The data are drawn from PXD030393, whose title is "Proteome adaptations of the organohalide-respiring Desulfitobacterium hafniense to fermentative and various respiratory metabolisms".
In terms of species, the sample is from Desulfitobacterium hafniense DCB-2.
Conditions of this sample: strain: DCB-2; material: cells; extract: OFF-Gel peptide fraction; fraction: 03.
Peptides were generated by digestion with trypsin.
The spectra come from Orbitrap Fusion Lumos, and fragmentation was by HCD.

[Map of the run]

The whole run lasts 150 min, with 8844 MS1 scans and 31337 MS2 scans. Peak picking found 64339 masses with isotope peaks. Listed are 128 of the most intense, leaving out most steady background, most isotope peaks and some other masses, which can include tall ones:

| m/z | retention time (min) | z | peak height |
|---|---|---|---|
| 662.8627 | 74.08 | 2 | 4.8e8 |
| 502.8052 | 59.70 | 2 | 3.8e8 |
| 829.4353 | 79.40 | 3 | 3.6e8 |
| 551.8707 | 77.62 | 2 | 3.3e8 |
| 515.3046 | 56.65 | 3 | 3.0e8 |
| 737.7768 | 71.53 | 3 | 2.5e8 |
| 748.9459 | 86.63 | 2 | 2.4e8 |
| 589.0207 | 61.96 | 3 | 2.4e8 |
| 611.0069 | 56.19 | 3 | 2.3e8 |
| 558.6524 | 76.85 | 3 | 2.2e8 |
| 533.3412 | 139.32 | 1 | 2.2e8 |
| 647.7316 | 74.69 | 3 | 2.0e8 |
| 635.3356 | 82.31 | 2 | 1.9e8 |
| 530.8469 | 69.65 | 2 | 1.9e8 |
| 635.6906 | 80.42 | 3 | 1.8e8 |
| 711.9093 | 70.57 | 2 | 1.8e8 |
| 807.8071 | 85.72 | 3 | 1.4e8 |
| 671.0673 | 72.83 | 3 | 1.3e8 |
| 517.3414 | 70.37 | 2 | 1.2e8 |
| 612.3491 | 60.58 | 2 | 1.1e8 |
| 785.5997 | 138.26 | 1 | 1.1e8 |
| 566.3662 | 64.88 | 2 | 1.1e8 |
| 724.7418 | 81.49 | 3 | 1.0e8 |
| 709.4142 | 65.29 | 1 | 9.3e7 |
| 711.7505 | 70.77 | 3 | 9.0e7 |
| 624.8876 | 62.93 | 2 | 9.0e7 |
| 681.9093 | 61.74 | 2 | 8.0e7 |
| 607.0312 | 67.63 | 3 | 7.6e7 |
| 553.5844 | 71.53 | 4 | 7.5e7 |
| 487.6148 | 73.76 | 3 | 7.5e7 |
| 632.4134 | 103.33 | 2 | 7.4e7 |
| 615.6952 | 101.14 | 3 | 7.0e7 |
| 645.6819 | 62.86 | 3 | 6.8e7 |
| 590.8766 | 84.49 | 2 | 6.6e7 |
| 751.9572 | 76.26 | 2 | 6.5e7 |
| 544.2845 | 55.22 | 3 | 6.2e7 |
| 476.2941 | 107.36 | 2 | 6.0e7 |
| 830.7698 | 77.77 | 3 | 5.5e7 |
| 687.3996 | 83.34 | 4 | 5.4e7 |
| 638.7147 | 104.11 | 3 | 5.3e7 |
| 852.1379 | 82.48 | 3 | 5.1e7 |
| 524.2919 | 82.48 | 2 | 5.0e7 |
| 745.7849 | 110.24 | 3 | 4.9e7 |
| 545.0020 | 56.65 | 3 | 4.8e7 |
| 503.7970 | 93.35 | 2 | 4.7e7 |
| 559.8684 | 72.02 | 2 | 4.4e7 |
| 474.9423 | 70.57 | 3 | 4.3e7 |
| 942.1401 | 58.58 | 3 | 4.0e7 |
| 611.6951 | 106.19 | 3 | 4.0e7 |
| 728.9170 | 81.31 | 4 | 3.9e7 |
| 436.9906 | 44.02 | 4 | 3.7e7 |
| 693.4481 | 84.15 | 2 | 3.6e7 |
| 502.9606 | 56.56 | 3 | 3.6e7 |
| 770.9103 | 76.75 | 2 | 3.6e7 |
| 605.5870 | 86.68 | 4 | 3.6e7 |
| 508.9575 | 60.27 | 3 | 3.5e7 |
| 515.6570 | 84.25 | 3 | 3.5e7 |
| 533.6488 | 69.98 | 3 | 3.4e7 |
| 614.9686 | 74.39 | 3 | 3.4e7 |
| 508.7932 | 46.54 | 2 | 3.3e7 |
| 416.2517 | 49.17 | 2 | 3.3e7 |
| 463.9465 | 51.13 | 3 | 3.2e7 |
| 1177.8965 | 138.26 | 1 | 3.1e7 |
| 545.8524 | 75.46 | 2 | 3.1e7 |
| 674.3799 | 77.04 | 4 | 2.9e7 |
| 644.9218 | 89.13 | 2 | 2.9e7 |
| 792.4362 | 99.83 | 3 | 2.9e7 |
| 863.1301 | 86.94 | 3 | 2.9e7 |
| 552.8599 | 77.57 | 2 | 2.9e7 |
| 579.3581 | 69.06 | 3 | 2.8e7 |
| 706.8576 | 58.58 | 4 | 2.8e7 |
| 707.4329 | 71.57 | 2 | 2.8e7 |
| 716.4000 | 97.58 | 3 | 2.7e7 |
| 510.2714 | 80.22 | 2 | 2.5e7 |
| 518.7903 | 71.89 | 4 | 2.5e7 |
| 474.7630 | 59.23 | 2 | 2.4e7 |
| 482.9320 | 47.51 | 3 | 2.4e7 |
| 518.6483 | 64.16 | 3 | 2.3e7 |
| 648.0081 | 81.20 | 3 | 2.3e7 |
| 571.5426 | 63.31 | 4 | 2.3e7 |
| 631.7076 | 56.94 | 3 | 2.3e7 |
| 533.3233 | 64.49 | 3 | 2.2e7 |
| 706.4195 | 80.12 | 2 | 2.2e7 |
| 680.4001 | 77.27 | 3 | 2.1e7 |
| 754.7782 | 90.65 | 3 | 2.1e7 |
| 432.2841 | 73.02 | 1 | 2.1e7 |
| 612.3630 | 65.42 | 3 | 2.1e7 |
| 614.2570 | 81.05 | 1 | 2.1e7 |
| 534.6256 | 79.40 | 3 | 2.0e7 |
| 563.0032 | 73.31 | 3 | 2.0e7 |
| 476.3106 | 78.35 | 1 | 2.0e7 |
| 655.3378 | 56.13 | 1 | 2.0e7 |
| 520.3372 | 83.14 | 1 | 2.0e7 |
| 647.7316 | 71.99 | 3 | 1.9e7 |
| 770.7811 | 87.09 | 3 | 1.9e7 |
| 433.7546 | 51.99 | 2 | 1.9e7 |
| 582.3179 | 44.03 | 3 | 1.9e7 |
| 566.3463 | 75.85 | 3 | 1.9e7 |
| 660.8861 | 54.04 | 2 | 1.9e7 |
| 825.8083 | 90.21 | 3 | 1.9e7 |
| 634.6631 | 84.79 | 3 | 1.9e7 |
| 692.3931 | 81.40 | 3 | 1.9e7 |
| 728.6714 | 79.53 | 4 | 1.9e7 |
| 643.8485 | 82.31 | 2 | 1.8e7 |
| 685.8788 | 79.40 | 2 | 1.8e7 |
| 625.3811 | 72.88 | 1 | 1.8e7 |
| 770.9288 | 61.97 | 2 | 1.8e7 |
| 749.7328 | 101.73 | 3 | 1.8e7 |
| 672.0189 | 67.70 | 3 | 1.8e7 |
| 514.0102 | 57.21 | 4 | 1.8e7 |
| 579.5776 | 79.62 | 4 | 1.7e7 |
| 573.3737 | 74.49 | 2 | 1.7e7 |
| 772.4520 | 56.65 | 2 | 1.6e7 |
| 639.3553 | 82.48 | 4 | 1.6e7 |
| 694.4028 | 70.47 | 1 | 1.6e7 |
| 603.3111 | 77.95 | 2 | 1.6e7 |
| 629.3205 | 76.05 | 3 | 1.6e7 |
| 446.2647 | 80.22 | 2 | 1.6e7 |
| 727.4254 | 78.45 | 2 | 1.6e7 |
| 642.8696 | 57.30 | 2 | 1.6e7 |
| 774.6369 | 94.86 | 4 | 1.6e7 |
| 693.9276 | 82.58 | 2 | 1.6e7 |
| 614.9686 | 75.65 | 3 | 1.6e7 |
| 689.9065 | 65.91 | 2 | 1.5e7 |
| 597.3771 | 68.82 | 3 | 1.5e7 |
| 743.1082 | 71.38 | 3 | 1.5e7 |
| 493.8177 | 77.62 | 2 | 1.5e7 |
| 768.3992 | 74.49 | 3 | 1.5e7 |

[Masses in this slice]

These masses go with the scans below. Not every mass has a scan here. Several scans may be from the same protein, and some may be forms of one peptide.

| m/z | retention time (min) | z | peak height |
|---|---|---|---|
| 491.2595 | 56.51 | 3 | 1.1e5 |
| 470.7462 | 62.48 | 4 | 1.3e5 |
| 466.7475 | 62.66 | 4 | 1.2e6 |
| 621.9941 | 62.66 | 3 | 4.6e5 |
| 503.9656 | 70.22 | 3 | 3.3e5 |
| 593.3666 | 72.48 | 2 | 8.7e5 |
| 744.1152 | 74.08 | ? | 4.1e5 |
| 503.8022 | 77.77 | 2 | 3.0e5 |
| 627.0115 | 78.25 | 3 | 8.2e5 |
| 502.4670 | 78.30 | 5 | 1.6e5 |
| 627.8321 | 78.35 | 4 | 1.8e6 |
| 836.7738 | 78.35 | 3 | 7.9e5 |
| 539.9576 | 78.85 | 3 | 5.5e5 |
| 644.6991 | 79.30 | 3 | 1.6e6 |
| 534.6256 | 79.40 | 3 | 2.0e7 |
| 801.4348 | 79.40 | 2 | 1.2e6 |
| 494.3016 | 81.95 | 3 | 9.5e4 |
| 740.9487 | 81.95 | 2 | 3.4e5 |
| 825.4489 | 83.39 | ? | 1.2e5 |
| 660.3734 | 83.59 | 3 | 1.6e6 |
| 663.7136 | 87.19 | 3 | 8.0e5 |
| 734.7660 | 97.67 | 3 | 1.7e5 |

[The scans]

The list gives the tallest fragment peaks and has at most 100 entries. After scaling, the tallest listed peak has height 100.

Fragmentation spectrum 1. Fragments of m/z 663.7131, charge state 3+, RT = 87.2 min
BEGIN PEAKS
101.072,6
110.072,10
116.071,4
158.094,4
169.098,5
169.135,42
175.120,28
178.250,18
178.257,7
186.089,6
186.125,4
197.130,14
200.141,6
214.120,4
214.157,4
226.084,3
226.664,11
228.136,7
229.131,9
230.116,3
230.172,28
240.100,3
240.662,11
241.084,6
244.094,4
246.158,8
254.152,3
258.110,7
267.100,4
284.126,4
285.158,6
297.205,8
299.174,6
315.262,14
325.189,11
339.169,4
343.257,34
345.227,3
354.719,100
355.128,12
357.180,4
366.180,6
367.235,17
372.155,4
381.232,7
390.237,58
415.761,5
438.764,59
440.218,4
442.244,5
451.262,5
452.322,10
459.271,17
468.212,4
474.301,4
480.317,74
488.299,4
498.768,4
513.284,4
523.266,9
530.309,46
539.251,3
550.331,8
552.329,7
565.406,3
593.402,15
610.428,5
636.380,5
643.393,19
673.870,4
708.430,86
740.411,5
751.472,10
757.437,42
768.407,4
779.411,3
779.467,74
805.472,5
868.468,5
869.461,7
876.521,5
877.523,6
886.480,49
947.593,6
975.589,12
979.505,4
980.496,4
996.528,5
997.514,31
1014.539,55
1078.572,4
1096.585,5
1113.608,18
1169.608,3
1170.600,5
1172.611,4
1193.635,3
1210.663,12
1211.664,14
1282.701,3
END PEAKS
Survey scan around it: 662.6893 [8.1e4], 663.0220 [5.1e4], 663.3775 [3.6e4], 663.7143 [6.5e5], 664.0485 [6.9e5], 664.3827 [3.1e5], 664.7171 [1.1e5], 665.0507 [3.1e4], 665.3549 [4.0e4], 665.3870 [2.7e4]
Assignments: imm Q at 101.072, imm H at 110.072, y1-NH3 at 158.094, int(AP) at 169.098, int(PV-CO) at 169.135, y1 at 175.120, int(AN) at 186.089, int(NV-CO) at 186.125, int(PV) at 197.130, int(VQ-CO) at 200.141, int(NV) at 214.120, int(EN-H2O) at 226.084, int(VQ) at 228.136, y2-NH3 at 229.131, int(QE-CO) at 230.116, whole tag at 230.172, int(QE-H2O) at 240.100, b2++ at 240.662, int(EN) at 244.094, y2 at 246.158, int(QE) at 258.110, int(DAP) at 284.126, int(ANV) at 285.158, b3++ at 297.205, int(NLA) at 299.174, a1 at 315.262, int(PVQ) at 325.189, int(VQE-H2O) at 339.169, b1 at 343.257, y3 at 345.227, b4++ at 354.719, int(VQE) at 357.180, int(HLD) at 366.180, int(QEN) at 372.155, b5-H2O++ at 381.232, b5++ at 390.237, b6++ at 438.764, y4-NH3 at 442.244, a2 at 452.322, y4 at 459.271, b2 at 480.317, b7++ at 488.299, y9-H2O++ at 498.768, y5-NH3 at 513.284, y5 at 530.309, b8++ at 552.329, a3 at 565.406, b3 at 593.402, y6 at 643.393, b10++ at 673.870, b4 at 708.430, y7-NH3 at 740.411, a5 at 751.472, y7 at 757.437, b5 at 779.467, y8-H2O at 868.468, y8-NH3 at 869.461, b6 at 876.521, y8 at 886.480, a7 at 947.593, b7 at 975.589, y9-H2O at 996.528, y9-NH3 at 997.514, y9 at 1014.539, y10-NH3 at 1096.585, y10 at 1113.608, y11-NH3 at 1193.635, y11 at 1210.663, y11 isotope at 1211.664
Likeliest peptide: [TMT6plex]-IHLDAPVQENLANVAR (prob. 99%)
From: Fructose-1,6-bisphosphatase (Dhaf_4837, B8FZ80)

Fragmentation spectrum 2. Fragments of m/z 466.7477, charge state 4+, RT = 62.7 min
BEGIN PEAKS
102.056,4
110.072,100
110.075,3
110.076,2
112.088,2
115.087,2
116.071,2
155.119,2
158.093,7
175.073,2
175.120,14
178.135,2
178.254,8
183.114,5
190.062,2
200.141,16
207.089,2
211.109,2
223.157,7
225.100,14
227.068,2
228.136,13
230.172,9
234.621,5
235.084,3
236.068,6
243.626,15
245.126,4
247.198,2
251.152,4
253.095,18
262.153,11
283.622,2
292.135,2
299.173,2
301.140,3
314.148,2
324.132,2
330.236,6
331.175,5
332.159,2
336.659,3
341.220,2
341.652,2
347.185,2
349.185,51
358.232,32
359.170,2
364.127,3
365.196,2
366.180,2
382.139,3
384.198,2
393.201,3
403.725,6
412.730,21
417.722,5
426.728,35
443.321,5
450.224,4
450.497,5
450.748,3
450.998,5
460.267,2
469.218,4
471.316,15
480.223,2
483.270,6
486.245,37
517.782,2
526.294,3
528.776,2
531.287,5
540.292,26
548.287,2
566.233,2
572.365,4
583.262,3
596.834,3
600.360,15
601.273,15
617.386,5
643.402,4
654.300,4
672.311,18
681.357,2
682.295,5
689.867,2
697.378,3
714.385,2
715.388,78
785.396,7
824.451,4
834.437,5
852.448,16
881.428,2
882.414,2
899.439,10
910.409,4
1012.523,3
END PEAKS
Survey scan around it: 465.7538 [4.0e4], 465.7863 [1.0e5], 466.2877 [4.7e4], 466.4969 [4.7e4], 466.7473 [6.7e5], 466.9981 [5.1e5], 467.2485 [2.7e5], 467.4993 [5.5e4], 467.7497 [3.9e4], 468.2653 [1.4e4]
Assignments: imm E at 102.056, imm H at 110.072, imm R-NH3 at 112.088, y1-NH3 at 158.093, int(SS) at 175.073, y1 at 175.120, int(IN-CO) at 200.141, int(HS-H2O) at 207.089, int(HI-CO) at 223.157, int(HS) at 225.100, int(IN) at 228.136, whole tag at 230.172, y4-H2O++ at 234.621, y4++ at 243.626, y2-NH3 at 245.126, int(HI) at 251.152, int(DH) at 253.095, y2 at 262.153, y5-H2O++ at 292.135, int(NLA) at 299.173, y5++ at 301.140, int(ADH) at 324.132, a1 at 330.236, y3-H2O at 331.175, y3-NH3 at 332.159, y6++ at 336.659, int(INL) at 341.220, y3 at 349.185, b1 at 358.232, int(EDH-H2O) at 364.127, int(HIN) at 365.196, int(DHI) at 366.180, int(EDH) at 382.139, y7-H2O++ at 384.198, y7++ at 393.201, b5-H2O++ at 417.722, b5++ at 426.728, a2 at 443.321, y8++ at 450.224, y4-NH3 at 469.218, b2 at 471.316, int(DHIN) at 480.223, b6++ at 483.270, y4 at 486.245, b7-H2O++ at 531.287, b7++ at 540.292, a3 at 572.365, y5-H2O at 583.262, b8++ at 596.834, b3 at 600.360, y5 at 601.273, y6-H2O at 654.300, y6 at 672.311, b10-NH3++ at 681.357, b10++ at 689.867, b4-H2O at 697.378, b4 at 715.388, y7 at 785.396, a5 at 824.451, b5-H2O at 834.437, b5 at 852.448, y8-H2O at 881.428, y8-NH3 at 882.414, y8 at 899.439, y9 at 1012.523
Likeliest peptide: [TMT6plex]-QIEDHINLADHSSR (prob. 99%)
From: Methyl-accepting chemotaxis sensory transducer (Dhaf_4362, B8FVG5)

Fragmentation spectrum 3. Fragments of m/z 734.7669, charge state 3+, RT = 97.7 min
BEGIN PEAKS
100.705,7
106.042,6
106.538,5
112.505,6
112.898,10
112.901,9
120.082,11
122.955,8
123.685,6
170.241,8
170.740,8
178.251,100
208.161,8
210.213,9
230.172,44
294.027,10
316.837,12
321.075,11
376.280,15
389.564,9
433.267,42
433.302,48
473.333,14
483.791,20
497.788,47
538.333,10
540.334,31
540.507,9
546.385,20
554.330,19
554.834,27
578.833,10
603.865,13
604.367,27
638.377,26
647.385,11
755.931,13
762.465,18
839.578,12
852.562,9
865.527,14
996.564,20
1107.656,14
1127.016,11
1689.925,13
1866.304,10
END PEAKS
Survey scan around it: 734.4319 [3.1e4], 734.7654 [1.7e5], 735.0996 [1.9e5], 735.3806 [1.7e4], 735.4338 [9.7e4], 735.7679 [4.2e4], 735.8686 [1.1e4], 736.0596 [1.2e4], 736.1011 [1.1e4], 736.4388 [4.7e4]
Assignments: imm F at 120.082, whole tag at 230.172, y1 at 376.280, b3++ at 433.267, y2 at 433.302, b4++ at 497.788, y3 at 546.385, b5++ at 554.330, b6++ at 603.865, b7-H2O++ at 638.377, b7++ at 647.385, y5 at 762.465, b3 at 865.527, y7 at 996.564, b5 at 1107.656
Likeliest peptide: [TMT6plex]-K[TMT6plex]YDEIVSFSELGK[TMT6plex] (prob. 99%)
From: ABC transporter related (Dhaf_4465, B8FVR6)

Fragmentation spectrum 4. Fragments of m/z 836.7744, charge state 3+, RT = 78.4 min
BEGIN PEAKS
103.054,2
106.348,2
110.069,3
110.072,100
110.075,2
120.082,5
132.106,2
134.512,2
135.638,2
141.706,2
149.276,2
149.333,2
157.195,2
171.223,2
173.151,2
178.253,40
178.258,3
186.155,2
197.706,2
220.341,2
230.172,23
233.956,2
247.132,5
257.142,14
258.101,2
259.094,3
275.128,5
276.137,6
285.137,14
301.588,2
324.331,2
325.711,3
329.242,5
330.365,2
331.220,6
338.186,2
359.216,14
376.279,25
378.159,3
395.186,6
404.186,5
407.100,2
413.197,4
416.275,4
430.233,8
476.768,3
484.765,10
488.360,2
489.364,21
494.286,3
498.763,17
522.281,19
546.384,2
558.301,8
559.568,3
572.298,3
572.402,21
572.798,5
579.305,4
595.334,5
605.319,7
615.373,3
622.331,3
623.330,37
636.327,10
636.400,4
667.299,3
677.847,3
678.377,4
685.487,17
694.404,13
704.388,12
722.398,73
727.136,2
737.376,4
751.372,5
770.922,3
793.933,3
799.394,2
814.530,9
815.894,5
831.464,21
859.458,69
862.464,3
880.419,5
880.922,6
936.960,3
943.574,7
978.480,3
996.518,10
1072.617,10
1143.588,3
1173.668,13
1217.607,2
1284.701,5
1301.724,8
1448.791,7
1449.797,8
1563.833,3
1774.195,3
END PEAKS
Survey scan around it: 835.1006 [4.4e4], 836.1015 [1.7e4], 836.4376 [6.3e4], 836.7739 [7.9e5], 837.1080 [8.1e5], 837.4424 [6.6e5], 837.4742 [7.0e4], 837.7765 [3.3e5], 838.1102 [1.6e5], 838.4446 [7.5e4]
Assignments: imm H at 110.072, imm F at 120.082, whole tag at 230.172, int(HH-CO) at 247.132, int(HF-CO) at 257.142, int(EE) at 259.094, int(HH) at 275.128, int(FQ) at 276.137, int(HF) at 285.137, a1 at 331.220, int(TVH) at 338.186, b1 at 359.216, y1 at 376.279, int(HFQ) at 413.197, b5++ at 430.233, y2 at 489.364, a2 at 494.286, b6++ at 498.763, b2 at 522.281, b7++ at 572.298, y3-CH4SO at 572.402, a3 at 595.334, b3-H2O at 605.319, b3 at 623.330, b8++ at 636.327, y3 at 636.400, b9-H2O++ at 677.847, y4-CH4SO at 685.487, a4 at 694.404, b4-H2O at 704.388, b4 at 722.398, b10++ at 751.372, y5-CH4SO at 814.530, b11++ at 815.894, a5 at 831.464, b5 at 859.458, b12++ at 880.419, b12++ isotope at 880.922, b13++ at 936.960, y6-CH4SO at 943.574, b6 at 996.518, y7-CH4SO at 1072.617, b7 at 1143.588, y8-CH4SO at 1173.668, y9-CH4SO at 1301.724, y10-CH4SO at 1448.791, y10-CH4SO isotope at 1449.797
Likeliest peptide: [TMT6plex]-EYTVHHFQTEEELM[Oxidation]LK[TMT6plex] (prob. 99%)
From: Hemerythrin-like metal-binding protein (Dhaf_0183, B8FZG8)

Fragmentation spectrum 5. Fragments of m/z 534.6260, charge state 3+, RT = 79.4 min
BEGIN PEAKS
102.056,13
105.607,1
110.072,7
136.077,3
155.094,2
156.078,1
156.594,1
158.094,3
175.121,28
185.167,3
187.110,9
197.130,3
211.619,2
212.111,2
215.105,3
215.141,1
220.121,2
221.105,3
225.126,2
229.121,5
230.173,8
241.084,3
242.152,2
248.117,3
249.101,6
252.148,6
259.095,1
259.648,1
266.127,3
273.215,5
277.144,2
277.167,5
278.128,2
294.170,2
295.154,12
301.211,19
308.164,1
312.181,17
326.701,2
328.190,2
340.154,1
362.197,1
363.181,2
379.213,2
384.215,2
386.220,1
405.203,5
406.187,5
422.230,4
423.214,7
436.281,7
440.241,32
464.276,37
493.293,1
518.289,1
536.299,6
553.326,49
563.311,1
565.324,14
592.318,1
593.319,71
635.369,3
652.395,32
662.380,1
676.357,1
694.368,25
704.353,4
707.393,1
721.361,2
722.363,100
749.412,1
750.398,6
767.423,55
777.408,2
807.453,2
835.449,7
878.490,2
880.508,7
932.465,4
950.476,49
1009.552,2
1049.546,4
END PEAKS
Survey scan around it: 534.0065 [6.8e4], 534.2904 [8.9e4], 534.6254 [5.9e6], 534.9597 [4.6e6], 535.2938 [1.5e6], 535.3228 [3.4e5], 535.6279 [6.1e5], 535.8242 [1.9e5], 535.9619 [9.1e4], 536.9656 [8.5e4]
Assignments: imm E at 102.056, imm H at 110.072, imm Y at 136.077, y2++ at 156.594, y1-NH3 at 158.094, y1 at 175.121, int(DV-CO) at 187.110, y3-NH3++ at 212.111, int(DV) at 215.105, int(ID) at 229.121, whole tag at 230.173, int(EE-H2O) at 241.084, int(LQ) at 242.152, int(EE) at 259.095, int(QH) at 266.127, a1 at 273.215, y4++ at 277.167, y2-H2O at 294.170, y2-NH3 at 295.154, b1 at 301.211, y2 at 312.181, y5++ at 326.701, int(IDV) at 328.190, int(LQH) at 379.213, y6++ at 384.215, y3-H2O at 422.230, y3-NH3 at 423.214, a2 at 436.281, y3 at 440.241, b2 at 464.276, y4-NH3 at 536.299, y4 at 553.326, a3 at 565.324, b3 at 593.319, y5-NH3 at 635.369, y5 at 652.395, a4 at 694.368, b4-H2O at 704.353, b4 at 722.363, y6-H2O at 749.412, y6-NH3 at 750.398, y6 at 767.423, a5 at 807.453, b5 at 835.449, y7 at 880.508, b6-H2O at 932.465, b6 at 950.476, y8 at 1009.552, b7 at 1049.546
Likeliest peptide: [TMT6plex]-AYEEIDVLQHR (prob. 99%)
From: Methyl-accepting chemotaxis sensory transducer (Dhaf_4393, B8FVJ6)

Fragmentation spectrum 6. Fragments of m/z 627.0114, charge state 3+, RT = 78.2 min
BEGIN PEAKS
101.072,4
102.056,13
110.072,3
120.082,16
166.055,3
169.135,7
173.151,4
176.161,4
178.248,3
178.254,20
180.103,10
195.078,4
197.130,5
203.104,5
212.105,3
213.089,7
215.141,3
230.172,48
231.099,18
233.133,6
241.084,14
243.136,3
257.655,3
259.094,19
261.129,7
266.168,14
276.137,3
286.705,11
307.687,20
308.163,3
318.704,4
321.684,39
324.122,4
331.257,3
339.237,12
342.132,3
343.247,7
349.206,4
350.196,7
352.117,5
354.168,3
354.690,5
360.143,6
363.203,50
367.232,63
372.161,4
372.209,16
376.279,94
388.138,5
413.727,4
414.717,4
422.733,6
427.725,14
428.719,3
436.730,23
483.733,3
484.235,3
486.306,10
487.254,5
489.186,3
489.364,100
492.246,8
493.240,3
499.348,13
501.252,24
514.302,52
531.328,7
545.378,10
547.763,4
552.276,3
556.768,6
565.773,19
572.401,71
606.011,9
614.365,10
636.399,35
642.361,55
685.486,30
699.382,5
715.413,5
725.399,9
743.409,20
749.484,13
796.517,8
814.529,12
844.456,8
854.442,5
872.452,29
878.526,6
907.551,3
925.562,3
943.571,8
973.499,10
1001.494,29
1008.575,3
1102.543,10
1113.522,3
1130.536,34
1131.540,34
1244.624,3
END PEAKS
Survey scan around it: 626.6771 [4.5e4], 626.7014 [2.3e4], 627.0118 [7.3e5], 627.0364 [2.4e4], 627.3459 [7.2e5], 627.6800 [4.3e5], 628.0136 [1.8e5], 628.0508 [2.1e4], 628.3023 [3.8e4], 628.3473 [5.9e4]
Against scan 4, this peptide measures about 629.29 Da lighter. The peaks in common include scan 4's y1, y2 and y3. Moved by the same mass, divided by the ion's charge: scan 4's b6 to 367.232 (b1 here), b7 to 514.302 (b2 here), b7++ to 257.655 (b2++ here), b8++ to 321.684 (b3++ here), b10++ to 436.730 (b5++ here).
Assignments: imm Q at 101.072, imm E at 102.056, imm H at 110.072, imm F at 120.082, int(TE-CO) at 203.104, int(TE-H2O) at 213.089, int(EL-CO) at 215.141, whole tag at 230.172, int(TE) at 231.099, int(LM[Oxidation]-CO) at 233.133, int(EE-H2O) at 241.084, int(EL) at 243.136, b2++ at 257.655, int(EE) at 259.094, int(LM[Oxidation]) at 261.129, int(FQ) at 276.137, y3-CH4SO++ at 286.705, y3++ at 318.704, b3++ at 321.684, a1 at 339.237, int(TEE-H2O) at 342.132, int(TEE) at 360.143, b4-H2O++ at 363.203, b1 at 367.232, b4++ at 372.209, y1 at 376.279, int(EEE) at 388.138, b5-H2O++ at 427.725, b5++ at 436.730, a2 at 486.306, int(TEEE) at 489.186, y2 at 489.364, b6-H2O++ at 492.246, b6++ at 501.252, b2 at 514.302, b7-H2O++ at 556.768, b7++ at 565.773, y3-CH4SO at 572.401, a3 at 614.365, y3 at 636.399, b3 at 642.361, y4-CH4SO at 685.486, a4 at 715.413, b4-H2O at 725.399, b4 at 743.409, y4 at 749.484, y5-CH4SO at 814.529, a5 at 844.456, b5-H2O at 854.442, b5 at 872.452, y5 at 878.526, y6-CH4SO at 943.571, a6 at 973.499, b6 at 1001.494, a7 at 1102.543, b7-NH3 at 1113.522, b7 at 1130.536, b7 isotope at 1131.540
Likeliest peptide: [TMT6plex]-HFQTEEELM[Oxidation]LK[TMT6plex] (prob. 99%)
From: Hemerythrin-like metal-binding protein (Dhaf_0183, B8FZG8)

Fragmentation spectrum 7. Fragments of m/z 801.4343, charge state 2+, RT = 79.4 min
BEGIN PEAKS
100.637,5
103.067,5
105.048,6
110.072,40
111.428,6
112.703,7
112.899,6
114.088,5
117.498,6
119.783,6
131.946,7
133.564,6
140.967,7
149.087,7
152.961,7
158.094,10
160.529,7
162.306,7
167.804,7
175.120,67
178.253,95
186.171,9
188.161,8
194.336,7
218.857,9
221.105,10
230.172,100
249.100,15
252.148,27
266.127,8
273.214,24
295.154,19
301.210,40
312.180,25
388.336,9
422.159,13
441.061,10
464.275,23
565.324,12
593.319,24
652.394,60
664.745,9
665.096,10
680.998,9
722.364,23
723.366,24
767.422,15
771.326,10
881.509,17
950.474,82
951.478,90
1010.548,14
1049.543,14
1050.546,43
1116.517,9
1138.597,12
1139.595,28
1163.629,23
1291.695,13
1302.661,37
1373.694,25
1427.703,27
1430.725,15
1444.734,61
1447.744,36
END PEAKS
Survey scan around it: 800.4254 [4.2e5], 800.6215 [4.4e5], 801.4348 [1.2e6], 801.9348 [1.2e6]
The same neutral mass as scan 5, in a different charge state and at about the same time. Shared peaks include scan 5's b3, b4, b6, b7, y1, y2, y5 and y6.
Assignments: imm H at 110.072, y1-NH3 at 158.094, y1 at 175.120, whole tag at 230.172, a1 at 273.214, y2-NH3 at 295.154, b1 at 301.210, y2 at 312.180, int(YEE) at 422.159, b2 at 464.275, a3 at 565.324, b3 at 593.319, y5 at 652.394, b4 at 722.364, y6 at 767.422, b6 at 950.474, b6 isotope at 951.478, b7 at 1049.543, y9 at 1138.597
Likeliest peptide: [TMT6plex]-AYEEIDVLQHR (prob. 99%)
From: Methyl-accepting chemotaxis sensory transducer (Dhaf_4393, B8FVJ6)

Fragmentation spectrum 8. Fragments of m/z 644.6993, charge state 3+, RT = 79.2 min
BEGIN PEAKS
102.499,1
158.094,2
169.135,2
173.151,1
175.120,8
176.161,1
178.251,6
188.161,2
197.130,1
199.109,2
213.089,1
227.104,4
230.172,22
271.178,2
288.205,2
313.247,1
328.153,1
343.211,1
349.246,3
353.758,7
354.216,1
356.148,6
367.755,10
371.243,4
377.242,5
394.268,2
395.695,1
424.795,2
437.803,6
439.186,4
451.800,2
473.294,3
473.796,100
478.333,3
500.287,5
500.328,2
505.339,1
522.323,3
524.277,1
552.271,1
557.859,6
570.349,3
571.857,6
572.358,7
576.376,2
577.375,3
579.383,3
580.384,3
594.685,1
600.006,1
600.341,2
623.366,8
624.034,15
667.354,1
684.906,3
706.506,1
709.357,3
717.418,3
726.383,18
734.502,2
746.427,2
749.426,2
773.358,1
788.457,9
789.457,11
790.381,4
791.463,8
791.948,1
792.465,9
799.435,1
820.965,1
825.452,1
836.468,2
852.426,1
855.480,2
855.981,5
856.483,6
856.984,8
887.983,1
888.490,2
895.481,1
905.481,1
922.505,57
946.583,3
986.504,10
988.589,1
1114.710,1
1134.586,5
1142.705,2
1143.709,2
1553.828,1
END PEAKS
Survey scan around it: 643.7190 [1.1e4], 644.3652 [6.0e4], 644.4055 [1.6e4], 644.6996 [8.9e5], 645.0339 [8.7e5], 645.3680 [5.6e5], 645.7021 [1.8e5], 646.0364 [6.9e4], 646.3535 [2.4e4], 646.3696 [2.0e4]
Assignments: y1-NH3 at 158.094, y1 at 175.120, whole tag at 230.172, y2-NH3 at 271.178, y2 at 288.205, a1 at 349.246, int(PEE) at 356.148, b2++ at 367.755, y3-CH4SO at 371.243, b1 at 377.242, y6++ at 395.695, b4++ at 473.796, y4-CH4SO at 500.287, b5++ at 522.323, int(PVPEE) at 552.271, int(K[TMT6plex]PD) at 570.349, b6++ at 571.857, b6++ isotope at 572.358, parent-CH4SO+++ at 623.366, b8++ at 684.906, a2 at 706.506, y6-CH4SO at 726.383, b2 at 734.502, b9++ at 749.426, y6-NH3 at 773.358, y6 at 790.381, y7-CH4SO at 825.452, y8-CH4SO at 922.505, b4 at 946.583, y8 at 986.504, a6 at 1114.710, y10-CH4SO at 1134.586, b6 at 1142.705, b6 isotope at 1143.709
Likeliest peptide: [TMT6plex]-FK[TMT6plex]PDPVPEEM[Oxidation]LR (prob. 99%)
From: Nitroreductase (Dhaf_0921, B8FY97)

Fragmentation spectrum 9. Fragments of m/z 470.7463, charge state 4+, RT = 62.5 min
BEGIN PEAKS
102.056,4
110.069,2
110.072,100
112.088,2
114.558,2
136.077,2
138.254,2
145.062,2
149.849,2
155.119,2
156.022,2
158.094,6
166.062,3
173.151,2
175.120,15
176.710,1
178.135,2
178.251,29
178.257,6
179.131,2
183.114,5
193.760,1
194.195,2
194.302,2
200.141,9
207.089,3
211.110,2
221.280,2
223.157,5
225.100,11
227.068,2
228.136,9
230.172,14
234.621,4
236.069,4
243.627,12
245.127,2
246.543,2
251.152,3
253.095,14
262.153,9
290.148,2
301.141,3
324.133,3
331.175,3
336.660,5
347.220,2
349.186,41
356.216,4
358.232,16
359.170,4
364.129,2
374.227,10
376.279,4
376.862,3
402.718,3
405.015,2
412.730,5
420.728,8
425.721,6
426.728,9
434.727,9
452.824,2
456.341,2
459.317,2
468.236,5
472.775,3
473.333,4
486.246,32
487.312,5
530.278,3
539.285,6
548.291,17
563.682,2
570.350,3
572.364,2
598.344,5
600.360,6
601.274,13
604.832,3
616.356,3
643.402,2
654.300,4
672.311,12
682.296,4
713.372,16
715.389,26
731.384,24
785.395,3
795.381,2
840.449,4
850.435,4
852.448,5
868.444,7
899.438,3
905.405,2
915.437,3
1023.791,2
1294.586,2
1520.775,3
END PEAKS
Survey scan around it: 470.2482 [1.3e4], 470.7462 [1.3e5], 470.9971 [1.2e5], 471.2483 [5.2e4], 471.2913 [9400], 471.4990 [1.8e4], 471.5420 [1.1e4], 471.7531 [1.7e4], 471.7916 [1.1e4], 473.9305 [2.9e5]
Assignments: no ion series assigned
Likeliest peptide: unassigned

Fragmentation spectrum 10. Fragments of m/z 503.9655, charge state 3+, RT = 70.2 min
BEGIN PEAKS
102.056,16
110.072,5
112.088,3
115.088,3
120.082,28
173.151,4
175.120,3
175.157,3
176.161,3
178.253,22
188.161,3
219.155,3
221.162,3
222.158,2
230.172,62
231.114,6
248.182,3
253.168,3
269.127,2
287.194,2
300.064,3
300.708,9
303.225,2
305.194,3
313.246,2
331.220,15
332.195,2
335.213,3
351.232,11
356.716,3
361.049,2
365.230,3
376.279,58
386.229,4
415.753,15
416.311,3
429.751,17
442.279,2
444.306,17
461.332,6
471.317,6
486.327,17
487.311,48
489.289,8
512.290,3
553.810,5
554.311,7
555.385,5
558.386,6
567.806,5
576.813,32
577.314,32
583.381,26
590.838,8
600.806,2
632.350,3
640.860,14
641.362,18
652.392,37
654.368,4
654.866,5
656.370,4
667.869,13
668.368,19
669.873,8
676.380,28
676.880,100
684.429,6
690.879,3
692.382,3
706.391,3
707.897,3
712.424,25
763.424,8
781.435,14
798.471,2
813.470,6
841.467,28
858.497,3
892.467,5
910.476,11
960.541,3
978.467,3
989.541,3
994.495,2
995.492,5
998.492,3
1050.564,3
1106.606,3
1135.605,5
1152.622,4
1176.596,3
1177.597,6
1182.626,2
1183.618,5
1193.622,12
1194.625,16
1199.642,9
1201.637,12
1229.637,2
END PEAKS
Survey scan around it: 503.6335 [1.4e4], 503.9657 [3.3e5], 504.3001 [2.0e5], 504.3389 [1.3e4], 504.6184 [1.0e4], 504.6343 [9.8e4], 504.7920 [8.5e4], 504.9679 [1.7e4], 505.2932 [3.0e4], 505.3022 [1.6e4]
Assignments: imm E at 102.056, imm R-NH3 at 112.088, imm F at 120.082, whole tag at 230.172, y2++ at 253.168, b3++ at 300.708, a1 at 303.225, b1 at 331.220, b4-NH3++ at 356.716, b4++ at 365.230, y1 at 376.279, a2 at 416.311, b5++ at 429.751, b2 at 444.306, y2-H2O at 487.311, b7++ at 567.806, b3-NH3 at 583.381, y3 at 652.392, b4-NH3 at 712.424, y4-H2O at 763.424, y4 at 781.435, b5-NH3 at 841.467, b5 at 858.497, y5-H2O at 892.467, y5 at 910.476
Likeliest peptide: [TMT6plex]-TLREEFEK[TMT6plex] (prob. 99%)
From: Adenosylhomocysteinase (ahcY, B8G010)

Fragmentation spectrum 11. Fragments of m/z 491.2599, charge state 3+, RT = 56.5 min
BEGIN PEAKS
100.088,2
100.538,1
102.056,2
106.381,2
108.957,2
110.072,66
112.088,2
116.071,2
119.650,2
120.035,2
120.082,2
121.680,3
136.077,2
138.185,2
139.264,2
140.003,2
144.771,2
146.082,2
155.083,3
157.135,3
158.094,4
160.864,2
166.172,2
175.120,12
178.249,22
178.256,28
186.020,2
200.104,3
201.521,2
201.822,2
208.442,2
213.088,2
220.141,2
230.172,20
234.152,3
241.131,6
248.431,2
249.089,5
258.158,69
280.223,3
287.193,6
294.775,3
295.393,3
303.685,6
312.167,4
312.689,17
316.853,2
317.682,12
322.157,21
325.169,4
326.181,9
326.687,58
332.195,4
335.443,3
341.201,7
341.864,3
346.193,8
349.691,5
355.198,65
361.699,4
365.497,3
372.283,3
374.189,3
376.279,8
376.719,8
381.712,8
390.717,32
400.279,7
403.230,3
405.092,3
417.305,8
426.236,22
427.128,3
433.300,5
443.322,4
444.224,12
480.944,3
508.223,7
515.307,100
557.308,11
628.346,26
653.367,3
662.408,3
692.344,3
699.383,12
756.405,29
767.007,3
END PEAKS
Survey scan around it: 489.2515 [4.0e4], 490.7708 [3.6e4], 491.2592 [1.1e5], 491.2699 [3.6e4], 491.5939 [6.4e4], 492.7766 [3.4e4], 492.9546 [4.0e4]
Assignments: imm H at 110.072, imm R-NH3 at 112.088, y1-NH3 at 158.094, y1 at 175.120, int(GAA) at 200.104, whole tag at 230.172, y2-CH4SO at 258.158, b1 at 287.193, b4-H2O++ at 317.682, y2 at 322.157, b4++ at 326.687, b5-H2O++ at 346.193, b5++ at 355.198, a2 at 372.283, b6-H2O++ at 381.712, b6++ at 390.717, b2 at 400.279, b7++ at 426.236, y4-CH4SO at 444.224, y4 at 508.223, b3 at 515.307, y5-CH4SO at 557.308, y6-CH4SO at 628.346, y6 at 692.344, y7-CH4SO at 699.383, y8-CH4SO at 756.405
Likeliest peptide: [TMT6plex]-GLDHGAAIADM[Oxidation]R (prob. 99%)
From: Ferrous iron transport protein B (Dhaf_0292, B8G0U1)

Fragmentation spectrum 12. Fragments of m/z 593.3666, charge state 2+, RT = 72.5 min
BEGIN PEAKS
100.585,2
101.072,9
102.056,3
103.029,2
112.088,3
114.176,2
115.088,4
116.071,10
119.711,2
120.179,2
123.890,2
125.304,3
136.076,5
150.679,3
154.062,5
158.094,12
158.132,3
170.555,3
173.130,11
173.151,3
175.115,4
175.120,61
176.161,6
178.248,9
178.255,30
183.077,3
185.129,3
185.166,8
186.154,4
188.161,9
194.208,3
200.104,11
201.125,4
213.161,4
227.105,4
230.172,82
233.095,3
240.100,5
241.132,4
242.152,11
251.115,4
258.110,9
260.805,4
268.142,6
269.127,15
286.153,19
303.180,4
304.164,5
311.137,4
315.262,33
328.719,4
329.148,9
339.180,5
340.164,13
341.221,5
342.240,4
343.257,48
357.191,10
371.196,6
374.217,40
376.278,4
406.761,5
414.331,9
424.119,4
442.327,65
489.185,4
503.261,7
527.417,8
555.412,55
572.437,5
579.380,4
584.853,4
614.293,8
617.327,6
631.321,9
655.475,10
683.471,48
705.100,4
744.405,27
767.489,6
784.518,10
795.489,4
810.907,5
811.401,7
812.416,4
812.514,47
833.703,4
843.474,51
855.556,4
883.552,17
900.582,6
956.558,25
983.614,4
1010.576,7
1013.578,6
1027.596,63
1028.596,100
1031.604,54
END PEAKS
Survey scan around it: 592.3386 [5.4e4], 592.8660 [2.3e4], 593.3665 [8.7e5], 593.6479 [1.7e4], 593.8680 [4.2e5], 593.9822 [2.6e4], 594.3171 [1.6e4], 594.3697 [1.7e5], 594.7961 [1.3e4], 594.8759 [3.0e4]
Assignments: imm Q at 101.072, imm E at 102.056, imm R-NH3 at 112.088, y1-NH3 at 158.094, y1 at 175.120, int(VI-CO) at 185.166, int(AQ) at 200.104, int(VI) at 213.161, whole tag at 230.172, int(QE-H2O) at 240.100, int(IQ) at 242.152, int(QE) at 258.110, y2-NH3 at 286.153, y2 at 303.180, int(QEA-H2O) at 311.137, a1 at 315.262, int(QEA) at 329.148, int(VIQ) at 341.221, b1 at 343.257, y3-NH3 at 357.191, int(IQE) at 371.196, y3 at 374.217, a2 at 414.331, b2 at 442.327, y4 at 503.261, a3 at 527.417, b3 at 555.412, parent-NH3++ at 584.853, y5-NH3 at 614.293, y5 at 631.321, a4 at 655.475, b4 at 683.471, y6 at 744.405, a5 at 784.518, b5-NH3 at 795.489, b5 at 812.514, y7 at 843.474, a6 at 855.556, b6 at 883.552
Likeliest peptide: [TMT6plex]-LVIQEAQR (prob. 99%)
From: peptidylprolyl isomerase (Dhaf_0132, B8FZB8)

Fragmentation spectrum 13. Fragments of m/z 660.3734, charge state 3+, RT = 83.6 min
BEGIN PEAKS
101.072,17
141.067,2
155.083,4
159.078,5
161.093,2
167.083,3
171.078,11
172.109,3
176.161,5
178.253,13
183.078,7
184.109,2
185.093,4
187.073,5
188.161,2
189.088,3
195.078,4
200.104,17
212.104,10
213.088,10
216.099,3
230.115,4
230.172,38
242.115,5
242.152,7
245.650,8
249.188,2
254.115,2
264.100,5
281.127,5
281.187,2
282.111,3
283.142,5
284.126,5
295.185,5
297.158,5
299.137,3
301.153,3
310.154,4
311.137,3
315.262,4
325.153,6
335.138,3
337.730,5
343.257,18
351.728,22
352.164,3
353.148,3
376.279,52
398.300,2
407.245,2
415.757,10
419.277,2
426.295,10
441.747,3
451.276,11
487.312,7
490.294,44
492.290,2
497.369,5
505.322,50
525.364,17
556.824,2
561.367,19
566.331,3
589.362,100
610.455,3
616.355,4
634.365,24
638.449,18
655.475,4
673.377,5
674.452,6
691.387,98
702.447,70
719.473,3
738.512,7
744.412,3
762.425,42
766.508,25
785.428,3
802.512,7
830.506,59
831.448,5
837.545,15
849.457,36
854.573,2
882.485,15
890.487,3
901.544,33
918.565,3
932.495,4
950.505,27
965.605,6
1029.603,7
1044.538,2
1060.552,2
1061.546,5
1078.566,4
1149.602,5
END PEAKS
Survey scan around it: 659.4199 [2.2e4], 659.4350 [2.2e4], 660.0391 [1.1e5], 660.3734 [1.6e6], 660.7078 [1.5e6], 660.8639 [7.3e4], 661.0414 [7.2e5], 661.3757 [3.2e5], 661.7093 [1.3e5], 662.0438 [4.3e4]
Assignments: imm Q at 101.072, int(SA-H2O) at 141.067, int(SA) at 159.078, int(TS-CO) at 161.093, int(TS-H2O) at 171.078, int(QA-CO) at 172.109, int(GE) at 187.073, int(TS) at 189.088, int(QA) at 200.104, int(QT-H2O) at 212.104, int(SAG) at 216.099, int(QT) at 230.115, whole tag at 230.172, int(LQ) at 242.152, int(AQT-H2O) at 283.142, int(AQT) at 301.153, a1 at 315.262, b1 at 343.257, y1 at 376.279, b2-CH4SO at 426.295, y2-H2O at 487.312, b2 at 490.294, y2 at 505.322, b3-CH4SO at 525.364, a3 at 561.367, b3 at 589.362, y3-H2O at 616.355, y3 at 634.365, b4-CH4SO at 638.449, y4-H2O at 673.377, a4 at 674.452, y4 at 691.387, b4 at 702.447, y5-H2O at 744.412, y5 at 762.425, b5-CH4SO at 766.508, a5 at 802.512, b5 at 830.506, y6-H2O at 831.448, b6-CH4SO at 837.545, y6 at 849.457, b6 at 901.544, y7-H2O at 932.495, y7 at 950.505, b7-CH4SO at 965.605, b7 at 1029.603, y8-H2O at 1060.552, y8-NH3 at 1061.546, y8 at 1078.566, y9 at 1149.602
Likeliest peptide: [TMT6plex]-LM[Oxidation]VLQAQTSAGEEK[TMT6plex] (prob. 99%)
From: 60 kDa chaperonin (Dhaf_0716, B8FVZ4)

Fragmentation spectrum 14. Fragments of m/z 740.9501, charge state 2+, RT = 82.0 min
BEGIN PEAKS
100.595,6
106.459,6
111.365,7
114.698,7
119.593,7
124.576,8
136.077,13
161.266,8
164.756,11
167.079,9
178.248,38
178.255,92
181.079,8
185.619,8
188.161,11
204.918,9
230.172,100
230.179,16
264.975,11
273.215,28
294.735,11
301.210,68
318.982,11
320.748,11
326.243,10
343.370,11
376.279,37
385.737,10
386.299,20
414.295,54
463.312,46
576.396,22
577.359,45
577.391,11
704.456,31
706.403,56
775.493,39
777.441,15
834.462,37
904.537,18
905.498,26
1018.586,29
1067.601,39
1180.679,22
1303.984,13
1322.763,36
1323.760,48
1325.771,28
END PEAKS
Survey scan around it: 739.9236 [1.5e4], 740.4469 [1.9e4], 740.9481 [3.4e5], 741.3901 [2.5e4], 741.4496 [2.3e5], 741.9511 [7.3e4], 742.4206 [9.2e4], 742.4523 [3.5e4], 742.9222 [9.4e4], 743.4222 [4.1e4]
Assignments: imm Y at 136.077, whole tag at 230.172, a1 at 273.215, b1 at 301.210, y1 at 376.279, a2 at 386.299, b2 at 414.295, y2 at 463.312, y3 at 576.396, b3 at 577.359, y5 at 704.456, b4 at 706.403, y6 at 775.493, b5 at 777.441, b6 at 834.462, y7 at 904.537, b7 at 905.498, b8 at 1018.586, y8 at 1067.601, y9 at 1180.679
Likeliest peptide: [TMT6plex]-ALYEAGAISK[TMT6plex] (prob. 99%)
From: Efflux transporter, RND family, MFP subunit (Dhaf_4521, B8FWM4)

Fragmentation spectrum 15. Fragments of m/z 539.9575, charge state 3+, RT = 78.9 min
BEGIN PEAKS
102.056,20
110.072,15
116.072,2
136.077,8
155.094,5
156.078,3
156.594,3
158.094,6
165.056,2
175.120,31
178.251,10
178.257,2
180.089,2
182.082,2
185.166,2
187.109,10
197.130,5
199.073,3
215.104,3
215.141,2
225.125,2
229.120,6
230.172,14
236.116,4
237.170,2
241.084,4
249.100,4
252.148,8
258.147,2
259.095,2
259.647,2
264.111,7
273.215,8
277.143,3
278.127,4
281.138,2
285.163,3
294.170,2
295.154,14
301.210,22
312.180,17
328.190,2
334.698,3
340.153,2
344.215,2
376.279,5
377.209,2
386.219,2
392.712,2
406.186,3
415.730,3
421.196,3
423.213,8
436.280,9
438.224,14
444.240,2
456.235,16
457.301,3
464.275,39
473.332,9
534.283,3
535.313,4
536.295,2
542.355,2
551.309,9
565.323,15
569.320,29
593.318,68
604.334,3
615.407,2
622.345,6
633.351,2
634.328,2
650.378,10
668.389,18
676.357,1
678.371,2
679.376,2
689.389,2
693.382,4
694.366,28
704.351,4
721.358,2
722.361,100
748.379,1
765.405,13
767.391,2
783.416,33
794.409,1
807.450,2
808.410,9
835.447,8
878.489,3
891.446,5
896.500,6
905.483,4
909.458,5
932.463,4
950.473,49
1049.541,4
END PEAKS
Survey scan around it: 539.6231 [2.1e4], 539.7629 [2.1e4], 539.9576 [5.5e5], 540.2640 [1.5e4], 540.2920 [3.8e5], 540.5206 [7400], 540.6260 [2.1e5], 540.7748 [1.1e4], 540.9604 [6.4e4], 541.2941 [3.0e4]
Assignments: no ion series assigned
Likeliest peptide: none found

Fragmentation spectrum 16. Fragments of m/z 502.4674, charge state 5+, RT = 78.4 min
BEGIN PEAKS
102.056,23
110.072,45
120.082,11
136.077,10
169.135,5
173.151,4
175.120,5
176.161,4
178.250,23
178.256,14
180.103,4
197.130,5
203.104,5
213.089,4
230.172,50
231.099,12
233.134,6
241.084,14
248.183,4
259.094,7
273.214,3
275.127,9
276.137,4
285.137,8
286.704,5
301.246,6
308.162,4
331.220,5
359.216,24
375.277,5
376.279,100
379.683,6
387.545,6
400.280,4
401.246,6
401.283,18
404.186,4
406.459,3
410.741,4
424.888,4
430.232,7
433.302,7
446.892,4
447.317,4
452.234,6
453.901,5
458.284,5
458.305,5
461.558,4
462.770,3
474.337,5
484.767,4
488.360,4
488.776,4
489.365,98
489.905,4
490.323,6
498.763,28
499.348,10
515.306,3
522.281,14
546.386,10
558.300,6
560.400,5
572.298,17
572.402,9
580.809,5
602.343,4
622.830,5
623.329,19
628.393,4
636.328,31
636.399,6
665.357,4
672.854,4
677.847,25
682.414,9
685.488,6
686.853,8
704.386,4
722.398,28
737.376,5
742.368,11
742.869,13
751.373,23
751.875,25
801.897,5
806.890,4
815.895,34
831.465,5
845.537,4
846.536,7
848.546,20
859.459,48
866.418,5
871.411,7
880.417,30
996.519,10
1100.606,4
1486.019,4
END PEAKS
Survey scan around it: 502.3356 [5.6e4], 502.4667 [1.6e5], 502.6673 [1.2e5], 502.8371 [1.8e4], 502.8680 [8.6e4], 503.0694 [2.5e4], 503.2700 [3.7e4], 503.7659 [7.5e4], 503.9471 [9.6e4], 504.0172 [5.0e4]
Same neutral mass as scan 4, at another charge and at about the same time. Shared peaks include that scan's b7++, b8++, b10++, b11++, b12++, y1, y2 and y3.
Assignments: imm E at 102.056, imm H at 110.072, imm F at 120.082, imm Y at 136.077, int(TE-CO) at 203.104, int(TE-H2O) at 213.089, whole tag at 230.172, int(TE) at 231.099, int(EE-H2O) at 241.084, int(EE) at 259.094, int(HH) at 275.127, int(FQ) at 276.137, int(HF) at 285.137, a1 at 331.220, b1 at 359.216, y1 at 376.279, b5++ at 430.232, y2 at 489.365, b6++ at 498.763, b2 at 522.281, b7++ at 572.298, y3-CH4SO at 572.402, b3 at 623.329, b8++ at 636.328, y3 at 636.399, b9-H2O++ at 677.847, y4-CH4SO at 685.488, b9++ at 686.853, b4-H2O at 704.386, b4 at 722.398, b10-H2O++ at 742.368, b10-H2O++ isotope at 742.869, b10++ at 751.373, b10++ isotope at 751.875, b11-H2O++ at 806.890, b11++ at 815.895, a5 at 831.465, b5 at 859.459, b12-H2O++ at 871.411, b12++ at 880.417, b6 at 996.519
Likeliest peptide: [TMT6plex]-EYTVHHFQTEEELM[Oxidation]LK[TMT6plex] (prob. 99%)
From: Hemerythrin-like metal-binding protein (Dhaf_0183, B8FZG8)

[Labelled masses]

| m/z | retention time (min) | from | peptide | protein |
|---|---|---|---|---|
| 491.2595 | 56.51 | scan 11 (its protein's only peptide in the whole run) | [TMT6plex]-GLDHGAAIADM[Oxidation]R | Ferrous iron transport protein B (B8G0U1) (rests on one peptide) |
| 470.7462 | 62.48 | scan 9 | unassigned | - |
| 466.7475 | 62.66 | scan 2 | [TMT6plex]-QIEDHINLADHSSR | Methyl-accepting chemotaxis sensory transducer (B8FVG5) |
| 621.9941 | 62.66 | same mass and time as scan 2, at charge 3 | [TMT6plex]-QIEDHINLADHSSR | Methyl-accepting chemotaxis sensory transducer (B8FVG5) |
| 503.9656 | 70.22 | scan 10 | [TMT6plex]-TLREEFEK[TMT6plex] | ahcY |
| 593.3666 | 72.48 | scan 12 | [TMT6plex]-LVIQEAQR | peptidylprolyl isomerase (B8FZB8) |
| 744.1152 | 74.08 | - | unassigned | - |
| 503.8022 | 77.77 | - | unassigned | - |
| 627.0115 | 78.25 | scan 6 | [TMT6plex]-HFQTEEELM[Oxidation]LK[TMT6plex] | Hemerythrin-like metal-binding protein (B8FZG8) |
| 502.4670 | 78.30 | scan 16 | [TMT6plex]-EYTVHHFQTEEELM[Oxidation]LK[TMT6plex] | Hemerythrin-like metal-binding protein (B8FZG8) |
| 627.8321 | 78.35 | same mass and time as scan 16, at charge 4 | [TMT6plex]-EYTVHHFQTEEELM[Oxidation]LK[TMT6plex] | Hemerythrin-like metal-binding protein (B8FZG8) |
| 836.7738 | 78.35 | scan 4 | [TMT6plex]-EYTVHHFQTEEELM[Oxidation]LK[TMT6plex] | Hemerythrin-like metal-binding protein (B8FZG8) |
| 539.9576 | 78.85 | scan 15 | unassigned | - |
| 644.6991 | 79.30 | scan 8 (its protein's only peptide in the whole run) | [TMT6plex]-FK[TMT6plex]PDPVPEEM[Oxidation]LR | Nitroreductase (B8FY97) (rests on one peptide) |
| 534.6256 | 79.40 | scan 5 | [TMT6plex]-AYEEIDVLQHR | Methyl-accepting chemotaxis sensory transducer (B8FVJ6) |
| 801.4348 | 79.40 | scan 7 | [TMT6plex]-AYEEIDVLQHR | Methyl-accepting chemotaxis sensory transducer (B8FVJ6) |
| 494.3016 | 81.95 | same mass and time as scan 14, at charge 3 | [TMT6plex]-ALYEAGAISK[TMT6plex] | Efflux transporter, RND family, MFP subunit (B8FWM4) |
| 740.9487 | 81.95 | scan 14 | [TMT6plex]-ALYEAGAISK[TMT6plex] | Efflux transporter, RND family, MFP subunit (B8FWM4) |
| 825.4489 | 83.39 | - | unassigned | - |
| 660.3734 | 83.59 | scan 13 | [TMT6plex]-LM[Oxidation]VLQAQTSAGEEK[TMT6plex] | 60 kDa chaperonin (B8FVZ4) |
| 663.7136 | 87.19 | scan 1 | [TMT6plex]-IHLDAPVQENLANVAR | Fructose-1,6-bisphosphatase (B8FZ80) |
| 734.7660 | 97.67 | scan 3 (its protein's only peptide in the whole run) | [TMT6plex]-K[TMT6plex]YDEIVSFSELGK[TMT6plex] | ABC transporter related (B8FVR6) (rests on one peptide) |

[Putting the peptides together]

- Scans 4, 6 and 16: 2 peptides of Hemerythrin-like metal-binding protein (Dhaf_0183, B8FZG8). These scans cover residues 54-69 of its 135 residues.